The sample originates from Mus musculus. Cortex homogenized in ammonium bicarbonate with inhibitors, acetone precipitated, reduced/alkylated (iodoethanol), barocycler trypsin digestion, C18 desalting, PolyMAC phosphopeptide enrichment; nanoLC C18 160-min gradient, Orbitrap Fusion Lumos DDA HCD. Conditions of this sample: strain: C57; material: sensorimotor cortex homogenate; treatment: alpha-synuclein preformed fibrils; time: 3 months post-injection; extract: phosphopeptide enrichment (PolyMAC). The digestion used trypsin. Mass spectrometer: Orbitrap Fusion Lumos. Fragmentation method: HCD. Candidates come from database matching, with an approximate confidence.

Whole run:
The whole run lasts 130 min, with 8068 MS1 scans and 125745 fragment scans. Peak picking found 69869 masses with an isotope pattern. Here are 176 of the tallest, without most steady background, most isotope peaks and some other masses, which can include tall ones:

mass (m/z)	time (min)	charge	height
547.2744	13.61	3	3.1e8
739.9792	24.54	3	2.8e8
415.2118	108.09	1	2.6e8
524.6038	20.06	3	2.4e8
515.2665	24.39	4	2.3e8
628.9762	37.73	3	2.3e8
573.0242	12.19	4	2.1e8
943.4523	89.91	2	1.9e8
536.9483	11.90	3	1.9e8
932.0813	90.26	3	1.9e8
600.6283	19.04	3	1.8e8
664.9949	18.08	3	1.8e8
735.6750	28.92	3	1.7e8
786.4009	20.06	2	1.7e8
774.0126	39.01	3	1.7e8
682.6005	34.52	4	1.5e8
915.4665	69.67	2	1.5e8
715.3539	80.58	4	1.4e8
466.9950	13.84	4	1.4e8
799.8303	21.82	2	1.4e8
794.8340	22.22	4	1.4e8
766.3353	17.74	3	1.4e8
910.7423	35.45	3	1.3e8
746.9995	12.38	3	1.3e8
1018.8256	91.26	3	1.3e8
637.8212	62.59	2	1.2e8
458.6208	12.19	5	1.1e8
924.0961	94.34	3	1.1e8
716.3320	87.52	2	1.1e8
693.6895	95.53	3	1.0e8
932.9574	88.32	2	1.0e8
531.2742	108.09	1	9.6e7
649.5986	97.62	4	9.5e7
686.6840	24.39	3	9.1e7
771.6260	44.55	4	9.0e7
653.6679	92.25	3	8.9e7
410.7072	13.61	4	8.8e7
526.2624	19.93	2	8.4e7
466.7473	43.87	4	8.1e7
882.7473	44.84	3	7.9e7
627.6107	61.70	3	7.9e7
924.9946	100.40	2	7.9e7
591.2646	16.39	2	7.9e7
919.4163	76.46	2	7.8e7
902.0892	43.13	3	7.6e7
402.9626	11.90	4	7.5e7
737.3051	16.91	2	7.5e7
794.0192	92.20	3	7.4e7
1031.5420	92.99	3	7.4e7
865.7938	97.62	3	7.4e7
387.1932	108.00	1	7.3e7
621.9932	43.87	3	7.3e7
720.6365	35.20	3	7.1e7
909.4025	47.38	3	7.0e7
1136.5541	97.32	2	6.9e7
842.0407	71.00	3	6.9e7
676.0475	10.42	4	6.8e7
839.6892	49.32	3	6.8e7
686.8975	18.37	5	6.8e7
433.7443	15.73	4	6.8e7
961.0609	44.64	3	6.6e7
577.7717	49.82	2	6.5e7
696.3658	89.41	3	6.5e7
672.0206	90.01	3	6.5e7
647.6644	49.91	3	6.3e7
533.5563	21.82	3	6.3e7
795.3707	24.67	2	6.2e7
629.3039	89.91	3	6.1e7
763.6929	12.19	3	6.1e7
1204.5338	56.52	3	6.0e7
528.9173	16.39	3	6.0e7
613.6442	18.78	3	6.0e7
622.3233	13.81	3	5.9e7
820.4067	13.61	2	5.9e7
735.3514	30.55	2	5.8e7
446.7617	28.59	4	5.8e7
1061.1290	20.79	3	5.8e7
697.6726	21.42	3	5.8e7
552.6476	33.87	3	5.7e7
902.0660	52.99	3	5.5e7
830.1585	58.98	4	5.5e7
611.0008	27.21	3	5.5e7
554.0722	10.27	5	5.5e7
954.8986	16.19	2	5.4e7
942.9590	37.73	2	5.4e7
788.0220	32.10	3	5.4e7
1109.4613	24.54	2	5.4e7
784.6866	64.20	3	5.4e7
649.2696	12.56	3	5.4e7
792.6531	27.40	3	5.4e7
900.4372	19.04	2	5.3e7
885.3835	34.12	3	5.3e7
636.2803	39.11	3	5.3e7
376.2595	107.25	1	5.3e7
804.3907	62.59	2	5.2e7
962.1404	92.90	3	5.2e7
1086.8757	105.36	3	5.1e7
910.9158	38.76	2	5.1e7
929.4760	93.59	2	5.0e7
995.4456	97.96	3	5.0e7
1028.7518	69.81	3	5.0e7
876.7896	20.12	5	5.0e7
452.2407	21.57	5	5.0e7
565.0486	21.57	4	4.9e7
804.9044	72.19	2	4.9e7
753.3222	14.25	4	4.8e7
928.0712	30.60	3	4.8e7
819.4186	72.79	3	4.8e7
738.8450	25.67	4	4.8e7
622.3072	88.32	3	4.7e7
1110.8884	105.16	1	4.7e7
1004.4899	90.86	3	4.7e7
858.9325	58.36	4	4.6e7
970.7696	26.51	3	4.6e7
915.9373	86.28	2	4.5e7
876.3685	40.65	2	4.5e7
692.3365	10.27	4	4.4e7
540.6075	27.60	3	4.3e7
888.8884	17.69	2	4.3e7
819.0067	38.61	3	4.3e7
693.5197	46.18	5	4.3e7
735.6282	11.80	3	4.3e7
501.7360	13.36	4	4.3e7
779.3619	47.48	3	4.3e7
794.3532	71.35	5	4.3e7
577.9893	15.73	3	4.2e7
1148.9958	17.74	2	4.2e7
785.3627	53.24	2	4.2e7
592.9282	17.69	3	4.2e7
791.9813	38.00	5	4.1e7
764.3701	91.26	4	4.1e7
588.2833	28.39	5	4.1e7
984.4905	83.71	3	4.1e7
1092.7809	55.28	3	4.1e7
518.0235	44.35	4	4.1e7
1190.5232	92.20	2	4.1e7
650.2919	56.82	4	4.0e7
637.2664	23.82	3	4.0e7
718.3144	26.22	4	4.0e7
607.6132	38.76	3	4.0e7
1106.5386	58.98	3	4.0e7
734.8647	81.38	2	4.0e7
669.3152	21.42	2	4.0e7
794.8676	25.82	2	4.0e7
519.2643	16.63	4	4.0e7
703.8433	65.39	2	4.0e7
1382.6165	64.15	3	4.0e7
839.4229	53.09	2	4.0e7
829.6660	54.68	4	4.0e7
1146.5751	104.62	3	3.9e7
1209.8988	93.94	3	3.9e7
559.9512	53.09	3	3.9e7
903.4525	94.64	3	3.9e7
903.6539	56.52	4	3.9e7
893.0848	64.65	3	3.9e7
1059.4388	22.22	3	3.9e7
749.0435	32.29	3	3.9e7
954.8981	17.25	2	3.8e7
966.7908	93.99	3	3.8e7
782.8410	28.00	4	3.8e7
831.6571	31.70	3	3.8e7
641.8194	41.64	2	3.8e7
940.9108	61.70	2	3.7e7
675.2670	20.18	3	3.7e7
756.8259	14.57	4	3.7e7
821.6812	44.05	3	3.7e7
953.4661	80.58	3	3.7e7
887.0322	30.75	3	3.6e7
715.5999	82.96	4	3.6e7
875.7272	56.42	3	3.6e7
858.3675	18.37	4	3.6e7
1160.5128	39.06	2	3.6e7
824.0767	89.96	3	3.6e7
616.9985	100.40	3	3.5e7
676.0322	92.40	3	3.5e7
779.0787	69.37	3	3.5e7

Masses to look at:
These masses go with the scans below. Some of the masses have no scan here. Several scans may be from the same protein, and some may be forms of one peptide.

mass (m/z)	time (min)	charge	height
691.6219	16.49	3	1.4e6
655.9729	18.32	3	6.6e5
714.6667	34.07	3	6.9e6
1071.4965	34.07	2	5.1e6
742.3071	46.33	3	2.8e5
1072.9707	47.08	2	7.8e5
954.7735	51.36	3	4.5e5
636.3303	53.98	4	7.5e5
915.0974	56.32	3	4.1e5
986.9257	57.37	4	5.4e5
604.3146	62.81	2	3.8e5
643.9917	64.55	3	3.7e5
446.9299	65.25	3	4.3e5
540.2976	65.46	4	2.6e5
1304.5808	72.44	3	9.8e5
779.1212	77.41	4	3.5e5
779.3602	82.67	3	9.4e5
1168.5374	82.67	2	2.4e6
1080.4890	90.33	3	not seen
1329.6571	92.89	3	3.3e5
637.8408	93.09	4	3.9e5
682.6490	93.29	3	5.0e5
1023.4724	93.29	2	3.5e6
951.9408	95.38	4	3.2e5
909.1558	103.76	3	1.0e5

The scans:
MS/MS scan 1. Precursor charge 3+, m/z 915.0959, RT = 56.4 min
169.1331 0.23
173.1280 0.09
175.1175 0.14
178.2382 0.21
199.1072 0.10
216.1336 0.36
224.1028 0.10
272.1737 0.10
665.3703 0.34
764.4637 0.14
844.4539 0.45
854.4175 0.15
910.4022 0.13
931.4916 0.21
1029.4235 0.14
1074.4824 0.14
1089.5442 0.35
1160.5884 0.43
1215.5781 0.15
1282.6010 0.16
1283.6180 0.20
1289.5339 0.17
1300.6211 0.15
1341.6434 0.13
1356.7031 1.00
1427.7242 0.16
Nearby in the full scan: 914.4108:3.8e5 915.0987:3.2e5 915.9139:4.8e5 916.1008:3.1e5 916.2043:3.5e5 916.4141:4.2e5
Ion assignments: 175.1175 y1, 199.1072 b2-NH3, 216.1336 b2, 844.4539 y8, 931.4916 y9, 1089.5442 y11, 1160.5884 y12, 1215.5781 y24-H3PO4 2+, 1356.7031 y14, 1427.7242 y15
Peptide call: SKSFDYGNLS(ph)HAPVAGTSPSTLSPSR
Confidence: low, 50%
Alternative assignments: SKS(ph)FDYGNLSHAPVAGTSPSTLSPSR [very low, 35%]
The doubt is over which residue is modified.
From: Transcription factor HIVEP2 (Hivep2, Q3UHF7)

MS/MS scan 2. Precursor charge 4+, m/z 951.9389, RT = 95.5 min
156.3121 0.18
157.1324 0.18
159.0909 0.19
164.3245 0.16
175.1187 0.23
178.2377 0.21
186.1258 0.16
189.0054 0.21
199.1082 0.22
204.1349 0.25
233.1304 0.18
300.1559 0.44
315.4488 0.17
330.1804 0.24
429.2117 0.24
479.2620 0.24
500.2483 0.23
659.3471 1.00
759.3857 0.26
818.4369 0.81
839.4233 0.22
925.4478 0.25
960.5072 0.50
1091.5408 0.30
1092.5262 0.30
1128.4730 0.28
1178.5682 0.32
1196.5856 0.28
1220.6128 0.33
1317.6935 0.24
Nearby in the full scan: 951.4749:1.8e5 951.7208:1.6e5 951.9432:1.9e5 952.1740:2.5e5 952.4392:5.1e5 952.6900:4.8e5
Ion assignments: 157.1324 a2, 186.1258 y2-H2O, 204.1349 y2, 300.1559 b3, 429.2117 b4-H2O, 479.2620 y4, 500.2483 int. PPYAA, 659.3471 y12 2+, 818.4369 y7, 960.5072 y9, 1220.6128 y11, 1317.6935 y12
Peptide call: IADFGFSNEFTVGNKLDTFC(cam)GS(ph)PPYAAPELFQGK
Confidence: very low, 30%
Alternative assignments: IADFGFS(ph)NEFTVGNKLDTFC(cam)GSPPYAAPELFQGK [very low, 15%]; IADFGFSNEFT(ph)VGNKLDTFC(cam)GSPPYAAPELFQGK [very low, 10%]; IADFGFSNEFTVGNKLDT(ph)FC(cam)GSPPYAAPELFQGK [very low, 5%]
The doubt is over which residue is modified.
From: Serine/threonine-protein kinase MARK1 (Mark1, Q8VHJ5), if the peptide is right

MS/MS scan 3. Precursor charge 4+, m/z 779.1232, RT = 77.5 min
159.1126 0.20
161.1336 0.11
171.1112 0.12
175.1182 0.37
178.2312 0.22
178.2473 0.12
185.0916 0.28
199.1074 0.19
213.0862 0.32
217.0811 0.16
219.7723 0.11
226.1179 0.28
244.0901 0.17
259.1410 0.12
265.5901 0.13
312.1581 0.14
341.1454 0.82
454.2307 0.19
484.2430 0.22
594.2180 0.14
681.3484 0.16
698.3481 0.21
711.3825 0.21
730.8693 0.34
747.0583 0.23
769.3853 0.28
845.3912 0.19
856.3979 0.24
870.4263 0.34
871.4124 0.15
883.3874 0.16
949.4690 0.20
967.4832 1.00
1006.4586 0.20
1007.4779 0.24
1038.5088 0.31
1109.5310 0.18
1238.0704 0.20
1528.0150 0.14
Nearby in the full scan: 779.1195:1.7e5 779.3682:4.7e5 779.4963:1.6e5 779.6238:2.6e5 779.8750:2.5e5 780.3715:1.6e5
Ion assignments: 171.1112 int. VA, 175.1182 y1, 185.0916 a2, 199.1074 int. PT, 213.0862 b2, 217.0811 int. SE, 244.0901 int. DQ, 259.1410 y2-NH3, 341.1454 b3, 454.2307 b4, 484.2430 y9 2+, 698.3481 y6, 769.3853 y7, 856.3979 b8, 870.4263 y8, 949.4690 y9-H2O, 967.4832 y9, 1006.4586 y18 2+, 1038.5088 y10
Peptide call: PDQISVSEFVAETHEDYKAPTASSFTTR
Confidence: fairly high, 90%
Alternative assignments: nothing close
From: Arf-GAP with SH3 domain, ANK repeat and PH domain-containing protein 2 (Asap2, Q7SIG6)

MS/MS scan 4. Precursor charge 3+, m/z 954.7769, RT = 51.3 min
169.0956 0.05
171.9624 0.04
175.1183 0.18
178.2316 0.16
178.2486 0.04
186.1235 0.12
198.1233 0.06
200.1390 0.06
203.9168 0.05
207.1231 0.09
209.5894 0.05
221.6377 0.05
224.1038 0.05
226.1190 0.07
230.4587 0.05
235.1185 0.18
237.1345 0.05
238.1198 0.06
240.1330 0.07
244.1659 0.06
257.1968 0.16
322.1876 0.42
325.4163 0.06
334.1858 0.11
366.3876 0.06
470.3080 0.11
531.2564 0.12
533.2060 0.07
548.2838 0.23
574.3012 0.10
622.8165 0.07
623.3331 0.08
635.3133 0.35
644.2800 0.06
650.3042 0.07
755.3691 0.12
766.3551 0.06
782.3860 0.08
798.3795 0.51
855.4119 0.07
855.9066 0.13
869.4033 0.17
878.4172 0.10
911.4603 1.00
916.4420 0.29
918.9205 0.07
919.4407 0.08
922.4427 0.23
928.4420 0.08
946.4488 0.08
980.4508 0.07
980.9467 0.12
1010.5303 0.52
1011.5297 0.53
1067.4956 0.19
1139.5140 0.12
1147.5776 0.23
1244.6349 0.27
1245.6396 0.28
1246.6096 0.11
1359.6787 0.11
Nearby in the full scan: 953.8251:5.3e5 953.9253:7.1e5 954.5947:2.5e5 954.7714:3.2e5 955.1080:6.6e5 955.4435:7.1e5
Ion assignments: 175.1183 y1, 186.1235 b3 2+, 207.1231 int. PH-CO, 226.1190 y3 2+, 235.1185 int. PH, 237.1345 int. HV, 257.1968 b2, 322.1876 y2, 334.1858 int. PHV, 470.3080 b4, 531.2564 y4-NH3, 548.2838 y4, 574.3012 y9 2+, 622.8165 y10 2+, 635.3133 y5, 798.3795 y6, 911.4603 y7, 1010.5303 y8, 1011.5297 y8 13C, 1147.5776 y9, 1244.6349 y10, 1245.6396 y10 13C
Peptide call: KKNVTES(ph)SSFSGGDNPHVLYSPEFR
Confidence: very low, 25%
Alternative assignments: KKNVTESS(ph)SFSGGDNPHVLYSPEFR [very low, 20%]; KKNVTESSS(ph)FSGGDNPHVLYSPEFR [very low, 20%]; KKNVTESSSFS(ph)GGDNPHVLYSPEFR [very low, 20%]
The doubt is over which residue is modified.
From: Myelin-associated glycoprotein (Mag, P20917)

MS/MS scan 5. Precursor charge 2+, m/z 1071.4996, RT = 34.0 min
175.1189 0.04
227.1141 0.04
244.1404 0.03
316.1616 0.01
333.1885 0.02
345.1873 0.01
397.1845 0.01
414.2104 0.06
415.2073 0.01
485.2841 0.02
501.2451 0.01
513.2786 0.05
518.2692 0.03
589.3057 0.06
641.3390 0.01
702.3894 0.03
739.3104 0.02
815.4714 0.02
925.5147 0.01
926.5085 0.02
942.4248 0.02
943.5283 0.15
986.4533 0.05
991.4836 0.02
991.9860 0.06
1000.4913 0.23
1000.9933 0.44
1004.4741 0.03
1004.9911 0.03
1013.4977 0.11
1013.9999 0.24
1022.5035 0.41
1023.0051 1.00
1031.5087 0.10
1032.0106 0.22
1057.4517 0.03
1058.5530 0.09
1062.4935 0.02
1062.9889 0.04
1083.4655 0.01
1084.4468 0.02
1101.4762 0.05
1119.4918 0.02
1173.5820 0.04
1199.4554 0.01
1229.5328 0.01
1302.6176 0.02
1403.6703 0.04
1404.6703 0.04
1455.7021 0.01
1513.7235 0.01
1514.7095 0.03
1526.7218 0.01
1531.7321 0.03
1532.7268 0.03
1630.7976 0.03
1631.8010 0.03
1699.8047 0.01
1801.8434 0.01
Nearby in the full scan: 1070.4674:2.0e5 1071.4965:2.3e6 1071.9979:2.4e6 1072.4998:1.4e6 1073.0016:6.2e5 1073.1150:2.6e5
Ion assignments: 175.1189 y1, 227.1141 b2-NH3, 244.1404 b2, 316.1616 y3-NH3, 333.1885 y3, 345.1873 b3, 414.2104 b4-H3PO4, 501.2451 y5-NH3, 513.2786 b5-H3PO4, 518.2692 y5, 589.3057 y6, 641.3390 b6-H3PO4, 702.3894 y7, 739.3104 b6, 815.4714 y8, 925.5147 y9-H2O, 926.5085 y9-NH3, 943.5283 y9, 986.4533 b9-H3PO4, 1022.5035 parent-H3PO4 2+, 1023.0051 parent-H3PO4 2+ 13C, 1058.5530 y10, 1062.4935 parent-H2O 2+, 1062.9889 parent-NH3 2+, 1101.4762 b10-H3PO4, 1173.5820 y11, 1199.4554 b10, 1229.5328 b11-H3PO4, 1302.6176 y12, 1403.6703 y13, 1404.6703 y13 13C, 1455.7021 b13-H3PO4, 1513.7235 y14-H2O, 1514.7095 y14-NH3, 1526.7218 b14-H3PO4, 1531.7321 y14, 1532.7268 y14 13C, 1630.7976 y15, 1631.8010 y15 13C, 1699.8047 y16-H3PO4
Peptide call: SRTS(ph)VQTEDDQLIAGQSAR
Confidence: fairly high, 95%
Alternative assignments: nothing close
From: Catenin alpha-2 (Ctnna2, Q61301) (or a close relative)

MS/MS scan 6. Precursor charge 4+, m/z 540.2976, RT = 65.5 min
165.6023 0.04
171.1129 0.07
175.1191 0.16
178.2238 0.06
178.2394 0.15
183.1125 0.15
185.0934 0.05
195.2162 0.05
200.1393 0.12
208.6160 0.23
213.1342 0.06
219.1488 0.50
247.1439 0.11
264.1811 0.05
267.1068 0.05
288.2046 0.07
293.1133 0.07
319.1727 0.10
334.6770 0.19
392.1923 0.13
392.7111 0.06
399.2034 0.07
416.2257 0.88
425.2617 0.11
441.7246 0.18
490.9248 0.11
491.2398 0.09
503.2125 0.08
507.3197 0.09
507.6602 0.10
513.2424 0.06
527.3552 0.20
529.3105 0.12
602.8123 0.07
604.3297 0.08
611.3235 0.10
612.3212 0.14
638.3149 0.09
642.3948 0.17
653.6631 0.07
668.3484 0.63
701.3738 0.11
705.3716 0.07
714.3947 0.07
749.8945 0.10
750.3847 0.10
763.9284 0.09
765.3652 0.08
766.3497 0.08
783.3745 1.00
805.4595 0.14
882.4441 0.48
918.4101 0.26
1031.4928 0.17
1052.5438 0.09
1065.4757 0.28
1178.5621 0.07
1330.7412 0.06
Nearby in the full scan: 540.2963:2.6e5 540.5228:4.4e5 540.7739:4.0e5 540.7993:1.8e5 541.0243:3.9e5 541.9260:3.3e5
Ion assignments: 175.1191 y1, 200.1393 a2, 208.6160 y4 2+, 319.1727 y3, 399.2034 y4-NH3, 416.2257 y4, 503.2125 b4-NH3, 529.3105 y5, 642.3948 y6, 749.8945 b12-H2O 2+, 750.3847 b12-NH3 2+, 805.4595 y7
Peptide call: QVEYLVNEKHIYLLPSGR
Confidence: fairly high, 90%
Alternative assignments: nothing close
From: Aspartate aminotransferase, cytoplasmic (Got1, P05201)
Another precursor seems to contribute: VFFVHEGYQGLVDGGEHIR/4 at m/z 540.52, with 247.1439 b2, 288.2046 y2, 425.2617 y3, 611.3235 y5, 668.3484 y6, 783.3745 y7, 882.4441 y8, 1052.5438 y10

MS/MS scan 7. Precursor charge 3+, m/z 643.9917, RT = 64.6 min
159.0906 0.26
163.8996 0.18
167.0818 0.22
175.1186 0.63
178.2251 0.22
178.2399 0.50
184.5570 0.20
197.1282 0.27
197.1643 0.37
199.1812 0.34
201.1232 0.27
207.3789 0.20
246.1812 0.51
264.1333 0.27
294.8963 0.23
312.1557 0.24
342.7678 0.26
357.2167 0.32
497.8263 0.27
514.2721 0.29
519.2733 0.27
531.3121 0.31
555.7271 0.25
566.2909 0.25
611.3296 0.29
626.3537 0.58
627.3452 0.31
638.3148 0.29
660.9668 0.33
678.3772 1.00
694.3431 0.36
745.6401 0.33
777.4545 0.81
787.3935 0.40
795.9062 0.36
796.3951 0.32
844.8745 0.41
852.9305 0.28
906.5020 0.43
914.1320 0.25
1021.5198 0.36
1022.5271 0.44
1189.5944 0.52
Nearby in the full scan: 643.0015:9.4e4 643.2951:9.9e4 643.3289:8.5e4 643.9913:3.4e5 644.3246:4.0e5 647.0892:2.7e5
Ion assignments: 246.1812 y2, 357.2167 b3, 531.3121 y5, 611.3296 parent-H3PO4 3+, 626.3537 b6-NH3, 638.3148 parent-NH3 3+, 678.3772 y6, 777.4545 y7, 787.3935 y14 2+, 795.9062 y15-H3PO4 2+, 906.5020 y8, 1021.5198 y9, 1022.5271 y9 13C, 1189.5944 y11-H3PO4
Peptide call: KIDASKS(ph)VDEVFGEVVK
Confidence: medium, 75%
Alternative assignments: KIDAS(ph)KSVDEVFGEVVK [very low, 20%]
The doubt is over which residue is modified.
From: UMP-CMP kinase (Cmpk1, Q9DBP5)

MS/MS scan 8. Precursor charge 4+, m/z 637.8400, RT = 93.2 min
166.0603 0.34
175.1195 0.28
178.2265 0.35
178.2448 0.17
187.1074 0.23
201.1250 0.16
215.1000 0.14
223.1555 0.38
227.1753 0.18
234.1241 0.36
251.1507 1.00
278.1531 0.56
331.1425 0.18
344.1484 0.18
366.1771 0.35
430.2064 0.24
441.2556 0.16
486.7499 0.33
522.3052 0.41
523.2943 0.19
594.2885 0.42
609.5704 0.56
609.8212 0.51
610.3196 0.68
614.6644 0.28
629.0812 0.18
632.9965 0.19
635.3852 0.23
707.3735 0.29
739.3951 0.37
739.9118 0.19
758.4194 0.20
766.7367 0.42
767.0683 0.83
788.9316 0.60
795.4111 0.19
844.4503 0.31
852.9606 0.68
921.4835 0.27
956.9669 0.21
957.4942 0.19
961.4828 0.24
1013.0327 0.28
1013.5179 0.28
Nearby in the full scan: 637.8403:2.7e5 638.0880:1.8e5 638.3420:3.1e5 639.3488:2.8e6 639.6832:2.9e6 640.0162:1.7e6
Ion assignments: 223.1555 a2, 251.1507 b2, 278.1531 y2, 344.1484 int. DVE, 366.1771 b3, 486.7499 b8 2+, 594.2885 b5, 609.5704 y21 4+, 609.8212 y21 4+ 13C, 614.6644 y16 3+, 632.9965 b17 3+, 707.3735 b6, 739.3951 y13 2+, 766.7367 y20 3+, 767.0683 y20 3+ 13C, 788.9316 y14 2+, 844.4503 y15-NH3 2+, 852.9606 y15 2+, 921.4835 y16 2+, 1013.0327 b18 2+
Peptide call: LHDVELHQVAERVEALGQFVMK
Confidence: fairly high, 90%
Alternative assignments: nothing close
From: Guanine nucleotide-binding protein subunit beta-5 (Gnb5, P62881)

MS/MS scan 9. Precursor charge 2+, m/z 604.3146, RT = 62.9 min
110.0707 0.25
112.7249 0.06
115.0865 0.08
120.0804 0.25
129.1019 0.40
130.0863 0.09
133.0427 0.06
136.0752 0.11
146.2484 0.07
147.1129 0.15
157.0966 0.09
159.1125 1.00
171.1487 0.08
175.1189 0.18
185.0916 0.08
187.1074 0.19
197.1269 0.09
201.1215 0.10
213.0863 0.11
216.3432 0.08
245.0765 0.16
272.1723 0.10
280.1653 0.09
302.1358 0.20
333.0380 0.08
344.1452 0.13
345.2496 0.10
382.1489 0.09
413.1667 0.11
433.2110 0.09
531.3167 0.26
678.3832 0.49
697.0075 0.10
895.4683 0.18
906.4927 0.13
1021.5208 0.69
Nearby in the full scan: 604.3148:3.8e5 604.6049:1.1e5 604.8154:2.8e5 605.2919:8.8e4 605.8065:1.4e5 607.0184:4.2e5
Ion assignments: 120.0804 imm(F), 129.1019 y1-H2O, 130.0863 y1-NH3, 147.1129 y1, 159.1125 a2, 187.1074 b2, 245.0765 int. DE, 302.1358 b3, 344.1452 int. VDE, 345.2496 y3, 413.1667 b4-H2O, 433.2110 int. EVFG, 531.3167 y5, 678.3832 y6, 906.4927 y8, 1021.5208 y9
Peptide call: SVDEVFGEVVK
Confidence: high, 99%
Alternative assignments: nothing close
From: UMP-CMP kinase (Cmpk1, Q9DBP5)

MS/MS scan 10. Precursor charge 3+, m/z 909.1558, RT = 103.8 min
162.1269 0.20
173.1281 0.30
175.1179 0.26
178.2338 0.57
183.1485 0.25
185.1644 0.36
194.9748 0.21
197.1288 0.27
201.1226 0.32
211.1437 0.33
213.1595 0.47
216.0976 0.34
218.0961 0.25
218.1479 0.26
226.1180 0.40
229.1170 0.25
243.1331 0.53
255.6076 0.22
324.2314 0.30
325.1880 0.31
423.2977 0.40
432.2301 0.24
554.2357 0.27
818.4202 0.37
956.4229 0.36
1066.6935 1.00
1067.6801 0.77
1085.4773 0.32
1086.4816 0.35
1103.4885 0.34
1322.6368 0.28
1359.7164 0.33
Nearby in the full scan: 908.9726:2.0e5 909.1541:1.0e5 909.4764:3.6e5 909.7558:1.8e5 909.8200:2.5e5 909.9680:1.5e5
Ion assignments: 201.1226 y2-NH3, 218.1479 y2, 324.2314 int. PLL, 423.2977 int. VPLL, 554.2357 b5, 956.4229 b9, 1066.6935 y10, 1085.4773 b10-H2O, 1086.4816 b10-H2O 13C, 1103.4885 b10
Peptide call: AVMDHISDSFLETNVPLLVLIEAAK
Confidence: low, 60%
Alternative assignments: nothing close
From: Catenin alpha-2 (Ctnna2, Q61301), if the peptide is right

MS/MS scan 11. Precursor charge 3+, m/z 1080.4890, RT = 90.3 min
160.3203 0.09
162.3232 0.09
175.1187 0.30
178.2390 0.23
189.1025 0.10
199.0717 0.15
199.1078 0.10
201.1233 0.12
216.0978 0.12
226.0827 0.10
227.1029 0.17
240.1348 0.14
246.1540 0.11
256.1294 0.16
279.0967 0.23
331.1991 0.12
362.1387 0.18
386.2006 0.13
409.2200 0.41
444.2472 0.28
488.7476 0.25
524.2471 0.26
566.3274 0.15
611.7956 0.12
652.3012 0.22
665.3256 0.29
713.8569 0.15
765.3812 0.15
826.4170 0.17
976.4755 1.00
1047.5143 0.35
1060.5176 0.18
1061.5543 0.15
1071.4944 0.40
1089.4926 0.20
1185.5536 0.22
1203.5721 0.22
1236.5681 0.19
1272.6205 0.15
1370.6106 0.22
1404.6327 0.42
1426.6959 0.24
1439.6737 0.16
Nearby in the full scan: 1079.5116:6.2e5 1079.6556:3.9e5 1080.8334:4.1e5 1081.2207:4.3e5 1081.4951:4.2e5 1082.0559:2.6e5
Ion assignments: 175.1187 y1, 199.0717 b2-NH3, 201.1233 int. TV, 216.0978 b2, 246.1540 y2, 279.0967 int. DY, 386.2006 b4, 409.2200 y3, 488.7476 y8 2+, 524.2471 y4, 652.3012 y5, 765.3812 y6, 976.4755 y8, 1047.5143 y9, 1071.4944 b11-H2O, 1089.4926 b11, 1203.5721 y11-H3PO4, 1236.5681 b12, 1404.6327 y14-H3PO4
Peptide call: QSGLGSQC(cam)TGLFSTTVLGGSSS(ph)APNLQDYAR
Confidence: low, 40%
Alternative assignments: QSGLGSQC(cam)TGLFSTTVLGGSS(ph)SAPNLQDYAR [low, 40%]; QSGLGSQC(cam)TGLFSTTVLGGS(ph)SSAPNLQDYAR [very low, 10%]
The doubt is over which residue is modified.
From: Inositol hexakisphosphate and diphosphoinositol-pentakisphosphate kinase 1 (Ppip5k1, A2ARP1)

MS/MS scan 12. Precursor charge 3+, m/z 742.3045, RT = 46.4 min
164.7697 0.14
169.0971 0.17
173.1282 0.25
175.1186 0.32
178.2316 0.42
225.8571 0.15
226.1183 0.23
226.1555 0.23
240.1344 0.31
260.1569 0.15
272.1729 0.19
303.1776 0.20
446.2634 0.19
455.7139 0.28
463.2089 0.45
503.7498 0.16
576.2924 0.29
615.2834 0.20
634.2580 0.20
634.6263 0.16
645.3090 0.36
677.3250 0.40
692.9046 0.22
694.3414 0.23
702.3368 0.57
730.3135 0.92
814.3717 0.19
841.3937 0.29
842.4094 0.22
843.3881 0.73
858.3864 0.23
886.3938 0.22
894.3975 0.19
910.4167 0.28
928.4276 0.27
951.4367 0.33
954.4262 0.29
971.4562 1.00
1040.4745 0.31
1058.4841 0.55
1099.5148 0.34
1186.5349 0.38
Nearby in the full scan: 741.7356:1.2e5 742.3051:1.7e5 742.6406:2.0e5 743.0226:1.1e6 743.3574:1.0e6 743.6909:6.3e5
Ion assignments: 175.1186 y1, 226.1555 b2, 303.1776 y2, 463.2089 y3, 576.2924 y4, 645.3090 y5-H3PO4, 702.3368 y6-H3PO4, 842.4094 b8, 954.4262 b9-NH3, 971.4562 b9, 1040.4745 b10-H2O, 1058.4841 b10
Peptide call: KPPEFEGGESLS(ph)SGS(ph)LC(cam)QR
Confidence: medium, 65%
Alternative assignments: KPPEFEGGESLSS(ph)GS(ph)LC(cam)QR [very low, 30%]
The doubt is over which residue is modified.
From: Serine/threonine-protein kinase MARK1 (Mark1, Q8VHJ5)
Another precursor seems to contribute: NLHQSNFSLSGAQIDDNNPR/3 at m/z 743.02, with 272.1729 y2, 615.2834 y5, 730.3135 y6, 841.3937 b7, 928.4276 b8, 1099.5148 y10

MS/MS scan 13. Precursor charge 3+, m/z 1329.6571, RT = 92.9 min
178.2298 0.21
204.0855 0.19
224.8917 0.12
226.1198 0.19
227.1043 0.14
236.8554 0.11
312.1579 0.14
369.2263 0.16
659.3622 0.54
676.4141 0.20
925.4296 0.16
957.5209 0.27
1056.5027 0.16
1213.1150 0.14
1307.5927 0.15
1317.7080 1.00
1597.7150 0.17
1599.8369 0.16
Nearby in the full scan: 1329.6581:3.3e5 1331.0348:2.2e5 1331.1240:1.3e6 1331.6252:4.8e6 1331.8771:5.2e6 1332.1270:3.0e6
Ion assignments: 369.2263 y3, 659.3622 y13 2+, 676.4141 y6, 1317.7080 y13
Peptide call: GFGPSILQNETYGAILSGS(ph)PPSSQSIPPSTTSAPPLPPR isolated at M+1
Confidence: very low, 20%
Alternative assignments: GFGPSILQNETY(ph)GAILSGSPPSSQSIPPSTTSAPPLPPR isolated at M+1 [very low, 15%]
The doubt is over which residue is modified.
From: Arf-GAP with SH3 domain, ANK repeat and PH domain-containing protein 2 (Asap2, Q7SIG6), if the peptide is right

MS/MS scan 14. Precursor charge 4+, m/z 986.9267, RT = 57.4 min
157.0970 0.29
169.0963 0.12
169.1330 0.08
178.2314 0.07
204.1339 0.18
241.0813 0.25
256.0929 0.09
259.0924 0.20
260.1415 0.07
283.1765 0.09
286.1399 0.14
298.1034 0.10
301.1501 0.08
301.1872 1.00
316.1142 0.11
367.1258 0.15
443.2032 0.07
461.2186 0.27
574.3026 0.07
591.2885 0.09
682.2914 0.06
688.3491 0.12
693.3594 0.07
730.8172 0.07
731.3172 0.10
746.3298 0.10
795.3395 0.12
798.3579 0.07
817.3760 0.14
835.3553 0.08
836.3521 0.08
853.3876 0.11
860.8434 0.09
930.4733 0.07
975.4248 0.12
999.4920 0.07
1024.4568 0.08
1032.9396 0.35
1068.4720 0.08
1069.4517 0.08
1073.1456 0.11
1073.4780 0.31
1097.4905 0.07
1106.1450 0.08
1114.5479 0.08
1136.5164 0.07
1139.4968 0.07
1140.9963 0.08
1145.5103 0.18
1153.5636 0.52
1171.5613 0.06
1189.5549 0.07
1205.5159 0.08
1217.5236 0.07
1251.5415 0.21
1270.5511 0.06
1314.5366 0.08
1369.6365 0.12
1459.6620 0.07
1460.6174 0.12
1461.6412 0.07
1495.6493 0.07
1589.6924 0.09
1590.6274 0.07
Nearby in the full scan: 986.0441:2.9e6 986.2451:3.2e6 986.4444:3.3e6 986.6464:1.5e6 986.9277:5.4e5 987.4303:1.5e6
Ion assignments: 157.0970 b2, 169.0963 int. AP, 204.1339 y2, 241.0813 int. EE-H2O, 259.0924 int. EE, 260.1415 int. MK, 283.1765 y3-H2O, 286.1399 b3, 298.1034 int. EEG-H2O, 301.1872 y3, 316.1142 int. EEG, 461.2186 y4, 574.3026 y5, 688.3491 y6, 798.3579 b9, 817.3760 y7, 930.4733 y8, 999.4920 y9-H3PO4, 1153.5636 y11-H3PO4, 1251.5415 y11, 1369.6365 y13-H3PO4
Peptide call: GVEEGSAPAGC(cam)GFRPASSENEEMKTDPGS(ph)IENLC(cam)PGK
Confidence: fairly high, 90%
Alternative assignments: nothing close
From: Inositol hexakisphosphate and diphosphoinositol-pentakisphosphate kinase 1 (Ppip5k1, A2ARP1)

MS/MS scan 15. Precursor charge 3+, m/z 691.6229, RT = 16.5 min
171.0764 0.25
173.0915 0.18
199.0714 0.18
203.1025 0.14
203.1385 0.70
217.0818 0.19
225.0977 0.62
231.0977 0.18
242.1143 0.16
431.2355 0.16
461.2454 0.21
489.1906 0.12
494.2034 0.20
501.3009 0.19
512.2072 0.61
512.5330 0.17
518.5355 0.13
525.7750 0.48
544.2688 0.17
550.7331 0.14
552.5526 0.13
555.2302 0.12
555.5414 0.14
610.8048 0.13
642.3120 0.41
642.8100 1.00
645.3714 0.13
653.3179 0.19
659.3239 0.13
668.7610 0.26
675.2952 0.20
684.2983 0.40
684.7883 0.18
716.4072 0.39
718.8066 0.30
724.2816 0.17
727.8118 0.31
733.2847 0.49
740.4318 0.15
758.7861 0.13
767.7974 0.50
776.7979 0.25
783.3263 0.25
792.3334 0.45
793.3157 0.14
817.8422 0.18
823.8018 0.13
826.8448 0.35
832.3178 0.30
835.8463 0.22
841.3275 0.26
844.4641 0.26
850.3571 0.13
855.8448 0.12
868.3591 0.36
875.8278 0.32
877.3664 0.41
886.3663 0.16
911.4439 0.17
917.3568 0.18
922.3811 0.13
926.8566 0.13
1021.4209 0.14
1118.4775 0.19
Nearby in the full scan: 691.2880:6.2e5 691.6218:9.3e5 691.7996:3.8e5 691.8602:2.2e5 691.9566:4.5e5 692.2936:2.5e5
Ion assignments: 173.0915 int. AT, 199.0714 int. TD-H2O, 203.1385 y2, 217.0818 int. TD, 225.0977 b2, 494.2034 b5-H2O, 512.2072 b5, 668.7610 b11 2+, 684.2983 b12-H3PO4 2+, 724.2816 b12-H2O 2+, 727.8118 b13-H3PO4 2+, 733.2847 b12 2+, 767.7974 b13-H2O 2+, 776.7979 b13 2+, 792.3334 b14-H3PO4 2+, 832.3178 b14-H2O 2+, 835.8463 b15-H3PO4 2+, 841.3275 b14 2+, 875.8278 b15-H2O 2+, 886.3663 b16-H3PO4 2+, 911.4439 b8, 926.8566 b16-NH3 2+
Peptide call: HSATDKRDS(ph)EEESESTAL isolated at M+1
Confidence: fairly high, 90%
Alternative assignments: nothing close
From: Rho GTPase-activating protein 44 (Arhgap44, Q5SSM3)

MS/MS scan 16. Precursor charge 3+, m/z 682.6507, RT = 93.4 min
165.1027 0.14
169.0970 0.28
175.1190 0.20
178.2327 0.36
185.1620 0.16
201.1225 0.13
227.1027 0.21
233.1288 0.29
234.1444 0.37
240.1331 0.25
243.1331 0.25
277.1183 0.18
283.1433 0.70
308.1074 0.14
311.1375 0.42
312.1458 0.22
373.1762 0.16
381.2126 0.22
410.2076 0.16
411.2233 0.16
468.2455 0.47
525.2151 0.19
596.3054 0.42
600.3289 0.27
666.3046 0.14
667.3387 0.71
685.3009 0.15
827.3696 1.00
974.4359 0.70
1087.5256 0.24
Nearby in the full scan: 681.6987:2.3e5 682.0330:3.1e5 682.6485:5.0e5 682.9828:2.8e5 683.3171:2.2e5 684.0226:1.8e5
Ion assignments: 234.1444 y2, 243.1331 int. EL, 277.1183 int. FE, 283.1433 a2, 308.1074 int. FC(cam), 311.1375 b2, 381.2126 y3, 410.2076 b3, 468.2455 y4, 596.3054 y5, 667.3387 y6, 827.3696 y7, 974.4359 y8, 1087.5256 y9
Peptide call: YFVSEGFELFC(cam)AQSFSK
Confidence: high, 99%
Alternative assignments: nothing close
From: Aspartate aminotransferase, cytoplasmic (Got1, P05201)

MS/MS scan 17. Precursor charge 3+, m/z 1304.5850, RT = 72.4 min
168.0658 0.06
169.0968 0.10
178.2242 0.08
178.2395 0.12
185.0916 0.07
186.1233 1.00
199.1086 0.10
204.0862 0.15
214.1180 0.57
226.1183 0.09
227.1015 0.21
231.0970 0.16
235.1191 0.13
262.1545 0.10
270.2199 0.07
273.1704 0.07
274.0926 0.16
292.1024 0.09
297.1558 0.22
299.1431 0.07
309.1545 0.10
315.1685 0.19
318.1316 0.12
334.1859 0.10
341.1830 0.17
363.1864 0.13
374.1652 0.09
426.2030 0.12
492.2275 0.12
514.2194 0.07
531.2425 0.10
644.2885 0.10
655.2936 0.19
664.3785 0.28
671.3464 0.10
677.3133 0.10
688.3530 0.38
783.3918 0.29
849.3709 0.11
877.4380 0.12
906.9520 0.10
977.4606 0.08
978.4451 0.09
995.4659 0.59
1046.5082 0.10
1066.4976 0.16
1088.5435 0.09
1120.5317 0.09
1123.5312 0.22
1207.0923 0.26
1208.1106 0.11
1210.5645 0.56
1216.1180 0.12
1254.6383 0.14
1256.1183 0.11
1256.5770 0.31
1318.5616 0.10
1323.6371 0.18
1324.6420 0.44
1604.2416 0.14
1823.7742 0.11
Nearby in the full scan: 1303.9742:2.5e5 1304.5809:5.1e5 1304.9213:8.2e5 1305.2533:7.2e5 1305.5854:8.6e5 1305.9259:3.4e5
Ion assignments: 169.0968 int. AP, 186.1233 a2, 199.1086 int. PE-CO, 214.1180 b2, 226.1183 int. GAP, 227.1015 int. PE, 231.0970 int. TE, 235.1191 int. PH, 297.1558 b3-H2O, 315.1685 b3, 318.1316 int. TES, 334.1859 int. PHV, 341.1830 int. PDK, 363.1864 y3, 426.2030 b4-H2O, 492.2275 y4, 514.2194 b5-NH3, 531.2425 b5, 655.2936 y5, 783.3918 y6, 977.4606 y8-H2O, 978.4451 y8-NH3, 995.4659 y8, 1066.4976 y9, 1123.5312 y10, 1210.5645 y11, 1323.6371 y12, 1324.6420 y12 13C
Peptide call: NVTESSSFSGGDNPHVLYS(ph)PEFRISGAPDKYESEK isolated at M+1
Confidence: low, 40%
Alternative assignments: NVTESSS(ph)FSGGDNPHVLYSPEFRISGAPDKYESEK isolated at M+1 [very low, 15%]; NVTESSSFS(ph)GGDNPHVLYSPEFRISGAPDKYESEK isolated at M+1 [very low, 15%]; NVTESS(ph)SFSGGDNPHVLYSPEFRISGAPDKYESEK isolated at M+1 [very low, 10%]
The doubt is over which residue is modified.
From: Myelin-associated glycoprotein (Mag, P20917), if the peptide is right

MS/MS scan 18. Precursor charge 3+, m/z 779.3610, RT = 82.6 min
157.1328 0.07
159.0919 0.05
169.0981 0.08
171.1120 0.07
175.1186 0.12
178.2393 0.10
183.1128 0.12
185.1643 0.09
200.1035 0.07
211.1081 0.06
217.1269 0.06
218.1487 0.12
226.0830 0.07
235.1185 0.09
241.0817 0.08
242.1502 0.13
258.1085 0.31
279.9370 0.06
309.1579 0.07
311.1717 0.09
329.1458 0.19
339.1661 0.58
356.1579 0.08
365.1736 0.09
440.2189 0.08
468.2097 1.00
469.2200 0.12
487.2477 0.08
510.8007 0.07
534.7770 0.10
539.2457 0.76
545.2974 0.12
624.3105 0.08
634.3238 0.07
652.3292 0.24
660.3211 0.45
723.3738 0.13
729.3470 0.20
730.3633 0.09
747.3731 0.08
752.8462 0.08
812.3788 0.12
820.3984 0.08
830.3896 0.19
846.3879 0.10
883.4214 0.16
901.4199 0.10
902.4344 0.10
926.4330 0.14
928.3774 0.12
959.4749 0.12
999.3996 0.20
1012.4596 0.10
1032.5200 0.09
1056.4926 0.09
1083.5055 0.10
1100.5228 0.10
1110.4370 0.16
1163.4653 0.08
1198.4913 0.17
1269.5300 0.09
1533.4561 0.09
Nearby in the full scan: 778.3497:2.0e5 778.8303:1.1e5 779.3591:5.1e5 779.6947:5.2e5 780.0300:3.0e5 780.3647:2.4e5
Ion assignments: 171.1120 int. GI, 183.1128 a2, 200.1035 int. AQ, 211.1081 b2, 218.1487 y2, 242.1502 int. IAG, 258.1085 int. QE, 311.1717 a3, 329.1458 int. QEA, 339.1661 b3, 365.1736 y7-H3PO4 2+, 468.2097 b4, 539.2457 b5, 634.3238 b6-H2O, 652.3292 b6, 660.3211 y6, 723.3738 b7, 729.3470 y7-H3PO4, 830.3896 y8-H3PO4, 901.4199 y9-H3PO4, 926.4330 y19-NH3 2+, 928.3774 y8, 999.3996 y9, 1100.5228 y11-H3PO4, 1110.4370 y10-NH3, 1198.4913 y11, 1269.5300 y12
Peptide call: (pyro)-QVQEAIAGISSAAQATS(ph)PTDEAK
Confidence: high, 98%
Alternative assignments: nothing close
From: Catenin alpha-2 (Ctnna2, Q61301)

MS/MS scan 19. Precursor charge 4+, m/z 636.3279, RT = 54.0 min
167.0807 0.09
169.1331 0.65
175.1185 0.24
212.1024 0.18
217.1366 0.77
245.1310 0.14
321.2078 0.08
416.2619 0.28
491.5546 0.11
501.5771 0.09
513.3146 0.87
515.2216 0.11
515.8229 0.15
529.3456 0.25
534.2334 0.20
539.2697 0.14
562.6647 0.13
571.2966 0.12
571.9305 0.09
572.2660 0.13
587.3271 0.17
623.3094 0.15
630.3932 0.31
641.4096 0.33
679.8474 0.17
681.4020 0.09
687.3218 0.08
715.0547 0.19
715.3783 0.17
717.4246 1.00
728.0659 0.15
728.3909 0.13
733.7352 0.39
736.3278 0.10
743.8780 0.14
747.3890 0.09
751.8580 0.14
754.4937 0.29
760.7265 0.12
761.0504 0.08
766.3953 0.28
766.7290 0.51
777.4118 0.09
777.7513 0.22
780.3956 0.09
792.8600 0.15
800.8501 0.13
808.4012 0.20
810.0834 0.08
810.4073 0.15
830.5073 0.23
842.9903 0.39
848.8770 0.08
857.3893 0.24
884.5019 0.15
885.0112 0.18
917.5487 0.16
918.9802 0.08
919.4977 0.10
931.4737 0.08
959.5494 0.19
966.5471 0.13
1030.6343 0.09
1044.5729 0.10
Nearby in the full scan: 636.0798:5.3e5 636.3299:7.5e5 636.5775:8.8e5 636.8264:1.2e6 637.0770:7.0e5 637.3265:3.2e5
Ion assignments: 175.1185 y1, 217.1366 a2, 245.1310 b2, 321.2078 y5 2+, 416.2619 y3, 513.3146 y4, 515.8229 y8 2+, 641.4096 y5, 747.3890 y18 3+, 754.4937 y6, 766.3953 y19 3+, 766.7290 y19 3+ 13C, 810.0834 y20 3+, 842.9903 y14 2+, 884.5019 y15-H3PO4 2+, 885.0112 y15-H3PO4 2+ 13C, 917.5487 y7, 1030.6343 y8
Peptide call: IMGPNYT(ph)PGKKEDLYLKPIQR isolated at M+1
Confidence: medium, 70%
Alternative assignments: IMGPN(deam)YT(ph)PGKKEDLYLKPIQR [very low, 20%]; IMGPNY(ph)TPGKKEDLYLKPIQR isolated at M+1 [very low, 10%]
From: Elongation factor 2 (Eef2, P58252)

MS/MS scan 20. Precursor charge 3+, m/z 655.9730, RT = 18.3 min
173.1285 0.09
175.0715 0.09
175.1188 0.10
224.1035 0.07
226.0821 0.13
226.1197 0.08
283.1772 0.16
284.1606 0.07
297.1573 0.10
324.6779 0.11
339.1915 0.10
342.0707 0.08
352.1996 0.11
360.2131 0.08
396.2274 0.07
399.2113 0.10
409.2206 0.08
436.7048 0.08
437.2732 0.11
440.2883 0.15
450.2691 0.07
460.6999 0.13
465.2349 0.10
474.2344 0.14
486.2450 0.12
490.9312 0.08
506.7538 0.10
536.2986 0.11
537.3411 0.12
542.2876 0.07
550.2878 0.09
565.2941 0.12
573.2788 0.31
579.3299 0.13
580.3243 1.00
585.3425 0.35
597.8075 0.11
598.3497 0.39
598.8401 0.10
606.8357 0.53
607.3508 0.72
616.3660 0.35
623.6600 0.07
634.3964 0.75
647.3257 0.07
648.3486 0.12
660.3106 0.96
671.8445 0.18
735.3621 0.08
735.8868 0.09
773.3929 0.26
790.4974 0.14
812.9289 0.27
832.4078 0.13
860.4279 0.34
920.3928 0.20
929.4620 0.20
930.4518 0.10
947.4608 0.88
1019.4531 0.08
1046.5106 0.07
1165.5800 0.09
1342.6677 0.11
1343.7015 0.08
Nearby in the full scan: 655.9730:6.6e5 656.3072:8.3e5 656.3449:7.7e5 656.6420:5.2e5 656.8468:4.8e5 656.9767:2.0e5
Ion assignments: 175.0715 b2, 175.1188 y1, 283.1772 int. PGK, 297.1573 int. PQA, 342.0707 b3, 396.2274 int. PQAV, 399.2113 y3, 460.6999 b9 2+, 465.2349 y9-H2O 2+, 474.2344 y9 2+, 486.2450 y4, 542.2876 y16 3+, 550.2878 y11-H2O 2+, 573.2788 y5, 579.3299 int. PGKPQA, 660.3106 y6, 671.8445 y13 2+, 735.3621 b16-H3PO4 2+, 735.8868 y14 2+, 773.3929 y7, 812.9289 y16 2+, 860.4279 y8, 920.3928 b9, 929.4620 y9-H2O, 947.4608 y9, 1019.4531 b10, 1342.6677 y13
Peptide call: SSS(ph)PGKPQAVSSLSSSHSR
Confidence: fairly high, 90%
Alternative assignments: nothing close
From: AF4/FMR2 family member 4 (Aff4, Q9ESC8)

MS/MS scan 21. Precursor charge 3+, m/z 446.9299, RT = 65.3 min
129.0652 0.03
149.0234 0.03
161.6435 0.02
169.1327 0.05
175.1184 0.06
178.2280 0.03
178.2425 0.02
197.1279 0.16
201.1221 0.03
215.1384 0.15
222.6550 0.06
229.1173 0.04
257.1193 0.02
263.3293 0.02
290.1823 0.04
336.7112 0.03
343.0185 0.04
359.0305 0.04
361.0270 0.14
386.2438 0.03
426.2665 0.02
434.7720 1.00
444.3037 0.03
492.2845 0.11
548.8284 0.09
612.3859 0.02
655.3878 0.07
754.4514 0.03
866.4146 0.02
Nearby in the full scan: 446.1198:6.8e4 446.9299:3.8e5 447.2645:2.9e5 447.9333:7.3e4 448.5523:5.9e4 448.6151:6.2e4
Ion assignments: 169.1327 int. PV-CO, 175.1184 y1, 197.1279 int. PV, 201.1221 int. ID-CO, 215.1384 a2, 222.6550 y3 2+, 229.1173 int. ID, 336.7112 y5 2+, 386.2438 y6 2+, 434.7720 y7 2+, 444.3037 y3, 492.2845 y8 2+, 548.8284 y9 2+, 655.3878 y5-NH3, 754.4514 y6-NH3
Peptide call: EIIDPVLDRIR
Confidence: high, 99%
Alternative assignments: nothing close
From: Tubulin alpha-4A chain (Tuba4a, P68368)

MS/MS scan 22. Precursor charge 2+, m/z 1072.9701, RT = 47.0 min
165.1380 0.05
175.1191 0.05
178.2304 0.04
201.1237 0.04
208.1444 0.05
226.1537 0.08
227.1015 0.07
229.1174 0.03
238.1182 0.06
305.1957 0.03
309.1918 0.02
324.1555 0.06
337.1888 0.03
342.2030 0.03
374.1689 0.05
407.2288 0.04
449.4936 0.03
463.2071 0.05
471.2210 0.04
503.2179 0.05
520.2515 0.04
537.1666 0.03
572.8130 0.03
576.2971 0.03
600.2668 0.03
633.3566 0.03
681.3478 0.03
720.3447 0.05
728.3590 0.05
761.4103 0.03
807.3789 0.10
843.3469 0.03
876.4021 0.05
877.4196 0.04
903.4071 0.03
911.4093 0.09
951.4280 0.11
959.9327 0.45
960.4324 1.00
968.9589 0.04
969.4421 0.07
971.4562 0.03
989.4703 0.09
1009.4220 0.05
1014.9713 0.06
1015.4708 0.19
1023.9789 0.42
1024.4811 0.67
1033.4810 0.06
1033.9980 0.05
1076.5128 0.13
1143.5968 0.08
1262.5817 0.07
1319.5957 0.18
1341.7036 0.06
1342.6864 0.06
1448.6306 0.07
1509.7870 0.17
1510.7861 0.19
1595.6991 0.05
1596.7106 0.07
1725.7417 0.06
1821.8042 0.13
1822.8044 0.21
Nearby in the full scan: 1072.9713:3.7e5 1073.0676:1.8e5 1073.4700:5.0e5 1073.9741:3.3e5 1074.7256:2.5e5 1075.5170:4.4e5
Ion assignments: 175.1191 y1, 208.1444 b2-H2O, 226.1537 b2, 305.1957 b3-H2O, 324.1555 int. PPE, 374.1689 int. PEF, 463.2071 y3, 471.2210 int. PPEF, 576.2971 y4, 600.2668 int. PPEFE, 720.3447 y6, 728.3590 b6, 807.3789 y7, 876.4021 y8-H3PO4, 911.4093 y17-H3PO4 2+, 959.9327 y18-H3PO4 2+, 960.4324 y18-H3PO4 2+ 13C, 971.4562 b9, 989.4703 y9-H3PO4, 1023.9789 parent-H3PO4 2+, 1024.4811 parent-H3PO4 2+ 13C, 1076.5128 y10-H3PO4, 1262.5817 y12-H3PO4, 1319.5957 y13-H3PO4, 1448.6306 y14-H3PO4, 1595.6991 y15-H3PO4, 1596.7106 y15-H3PO4 13C, 1821.8042 y17-H3PO4, 1822.8044 y17-H3PO4 13C
Peptide call: KPPEFEGGESLS(ph)SGSLC(cam)QR
Confidence: fairly high, 90%
Alternative assignments: nothing close
From: Serine/threonine-protein kinase MARK1 (Mark1, Q8VHJ5)

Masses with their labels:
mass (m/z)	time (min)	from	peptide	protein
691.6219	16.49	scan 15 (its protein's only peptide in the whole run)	HSATDKRDS(ph)EEESESTAL isolated at M+1	Arhgap44 (rests on one peptide)
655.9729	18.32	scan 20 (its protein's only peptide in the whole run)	SSS(ph)PGKPQAVSSLSSSHSR	Aff4 (rests on one peptide)
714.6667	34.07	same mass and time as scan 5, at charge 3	SRTS(ph)VQTEDDQLIAGQSAR	Ctnna2 (or a close relative)
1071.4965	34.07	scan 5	SRTS(ph)VQTEDDQLIAGQSAR	Ctnna2 (or a close relative)
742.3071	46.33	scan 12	KPPEFEGGESLS(ph)SGS(ph)LC(cam)QR (site uncertain)	Mark1
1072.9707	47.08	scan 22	KPPEFEGGESLS(ph)SGSLC(cam)QR	Mark1
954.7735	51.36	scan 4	KKNVTES(ph)SSFSGGDNPHVLYSPEFR (site uncertain)	Mag
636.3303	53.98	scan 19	IMGPNYT(ph)PGKKEDLYLKPIQR isolated at M+1 (modification uncertain)	Eef2
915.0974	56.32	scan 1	SKSFDYGNLS(ph)HAPVAGTSPSTLSPSR (site uncertain)	Hivep2
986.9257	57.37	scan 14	GVEEGSAPAGC(cam)GFRPASSENEEMKTDPGS(ph)IENLC(cam)PGK	Ppip5k1
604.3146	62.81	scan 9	SVDEVFGEVVK	Cmpk1
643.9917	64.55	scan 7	KIDASKS(ph)VDEVFGEVVK (site uncertain)	Cmpk1
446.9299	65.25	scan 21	EIIDPVLDRIR	Tuba4a
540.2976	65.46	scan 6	QVEYLVNEKHIYLLPSGR	Got1
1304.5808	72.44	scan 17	NVTESSSFSGGDNPHVLYS(ph)PEFRISGAPDKYESEK isolated at M+1 (only a guess)	Mag, if the peptide is right
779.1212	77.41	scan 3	PDQISVSEFVAETHEDYKAPTASSFTTR	Asap2
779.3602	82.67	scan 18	(pyro)-QVQEAIAGISSAAQATS(ph)PTDEAK	Ctnna2
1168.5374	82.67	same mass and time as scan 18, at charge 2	(pyro)-QVQEAIAGISSAAQATS(ph)PTDEAK	Ctnna2
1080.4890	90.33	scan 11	QSGLGSQC(cam)TGLFSTTVLGGSSS(ph)APNLQDYAR (site uncertain)	Ppip5k1
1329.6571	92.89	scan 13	GFGPSILQNETYGAILSGS(ph)PPSSQSIPPSTTSAPPLPPR isolated at M+1 (only a guess)	Asap2, if the peptide is right
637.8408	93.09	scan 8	LHDVELHQVAERVEALGQFVMK	Gnb5
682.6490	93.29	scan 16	YFVSEGFELFC(cam)AQSFSK	Got1
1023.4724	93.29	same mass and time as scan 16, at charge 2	YFVSEGFELFC(cam)AQSFSK	Got1
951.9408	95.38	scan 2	IADFGFSNEFTVGNKLDTFC(cam)GS(ph)PPYAAPELFQGK (only a guess)	Mark1, if the peptide is right
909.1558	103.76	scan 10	AVMDHISDSFLETNVPLLVLIEAAK (uncertain)	Ctnna2, if the peptide is right

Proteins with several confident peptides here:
- Scans 5 and 18: 2 peptides of Catenin alpha-2 (Ctnna2, Q61301). These scans cover residues 246-268 and 651-669 of its 953 residues. 1 of the peptides could also come from a close relative. Scan 10 may belong here too.
- Scans 6 and 16: 2 peptides of Aspartate aminotransferase, cytoplasmic (Got1, P05201). These scans cover residues 243-259 and 370-387 of its 413 residues.
- Scans 7 and 9: 2 peptides of UMP-CMP kinase (Cmpk1, Q9DBP5). These scans cover residues 174-190 of its 196 residues.
- Scans 11 and 14: 2 peptides of Inositol hexakisphosphate and diphosphoinositol-pentakisphosphate kinase 1 (Ppip5k1, A2ARP1). These scans cover residues 911-947 and 1011-1041 of its 1436 residues.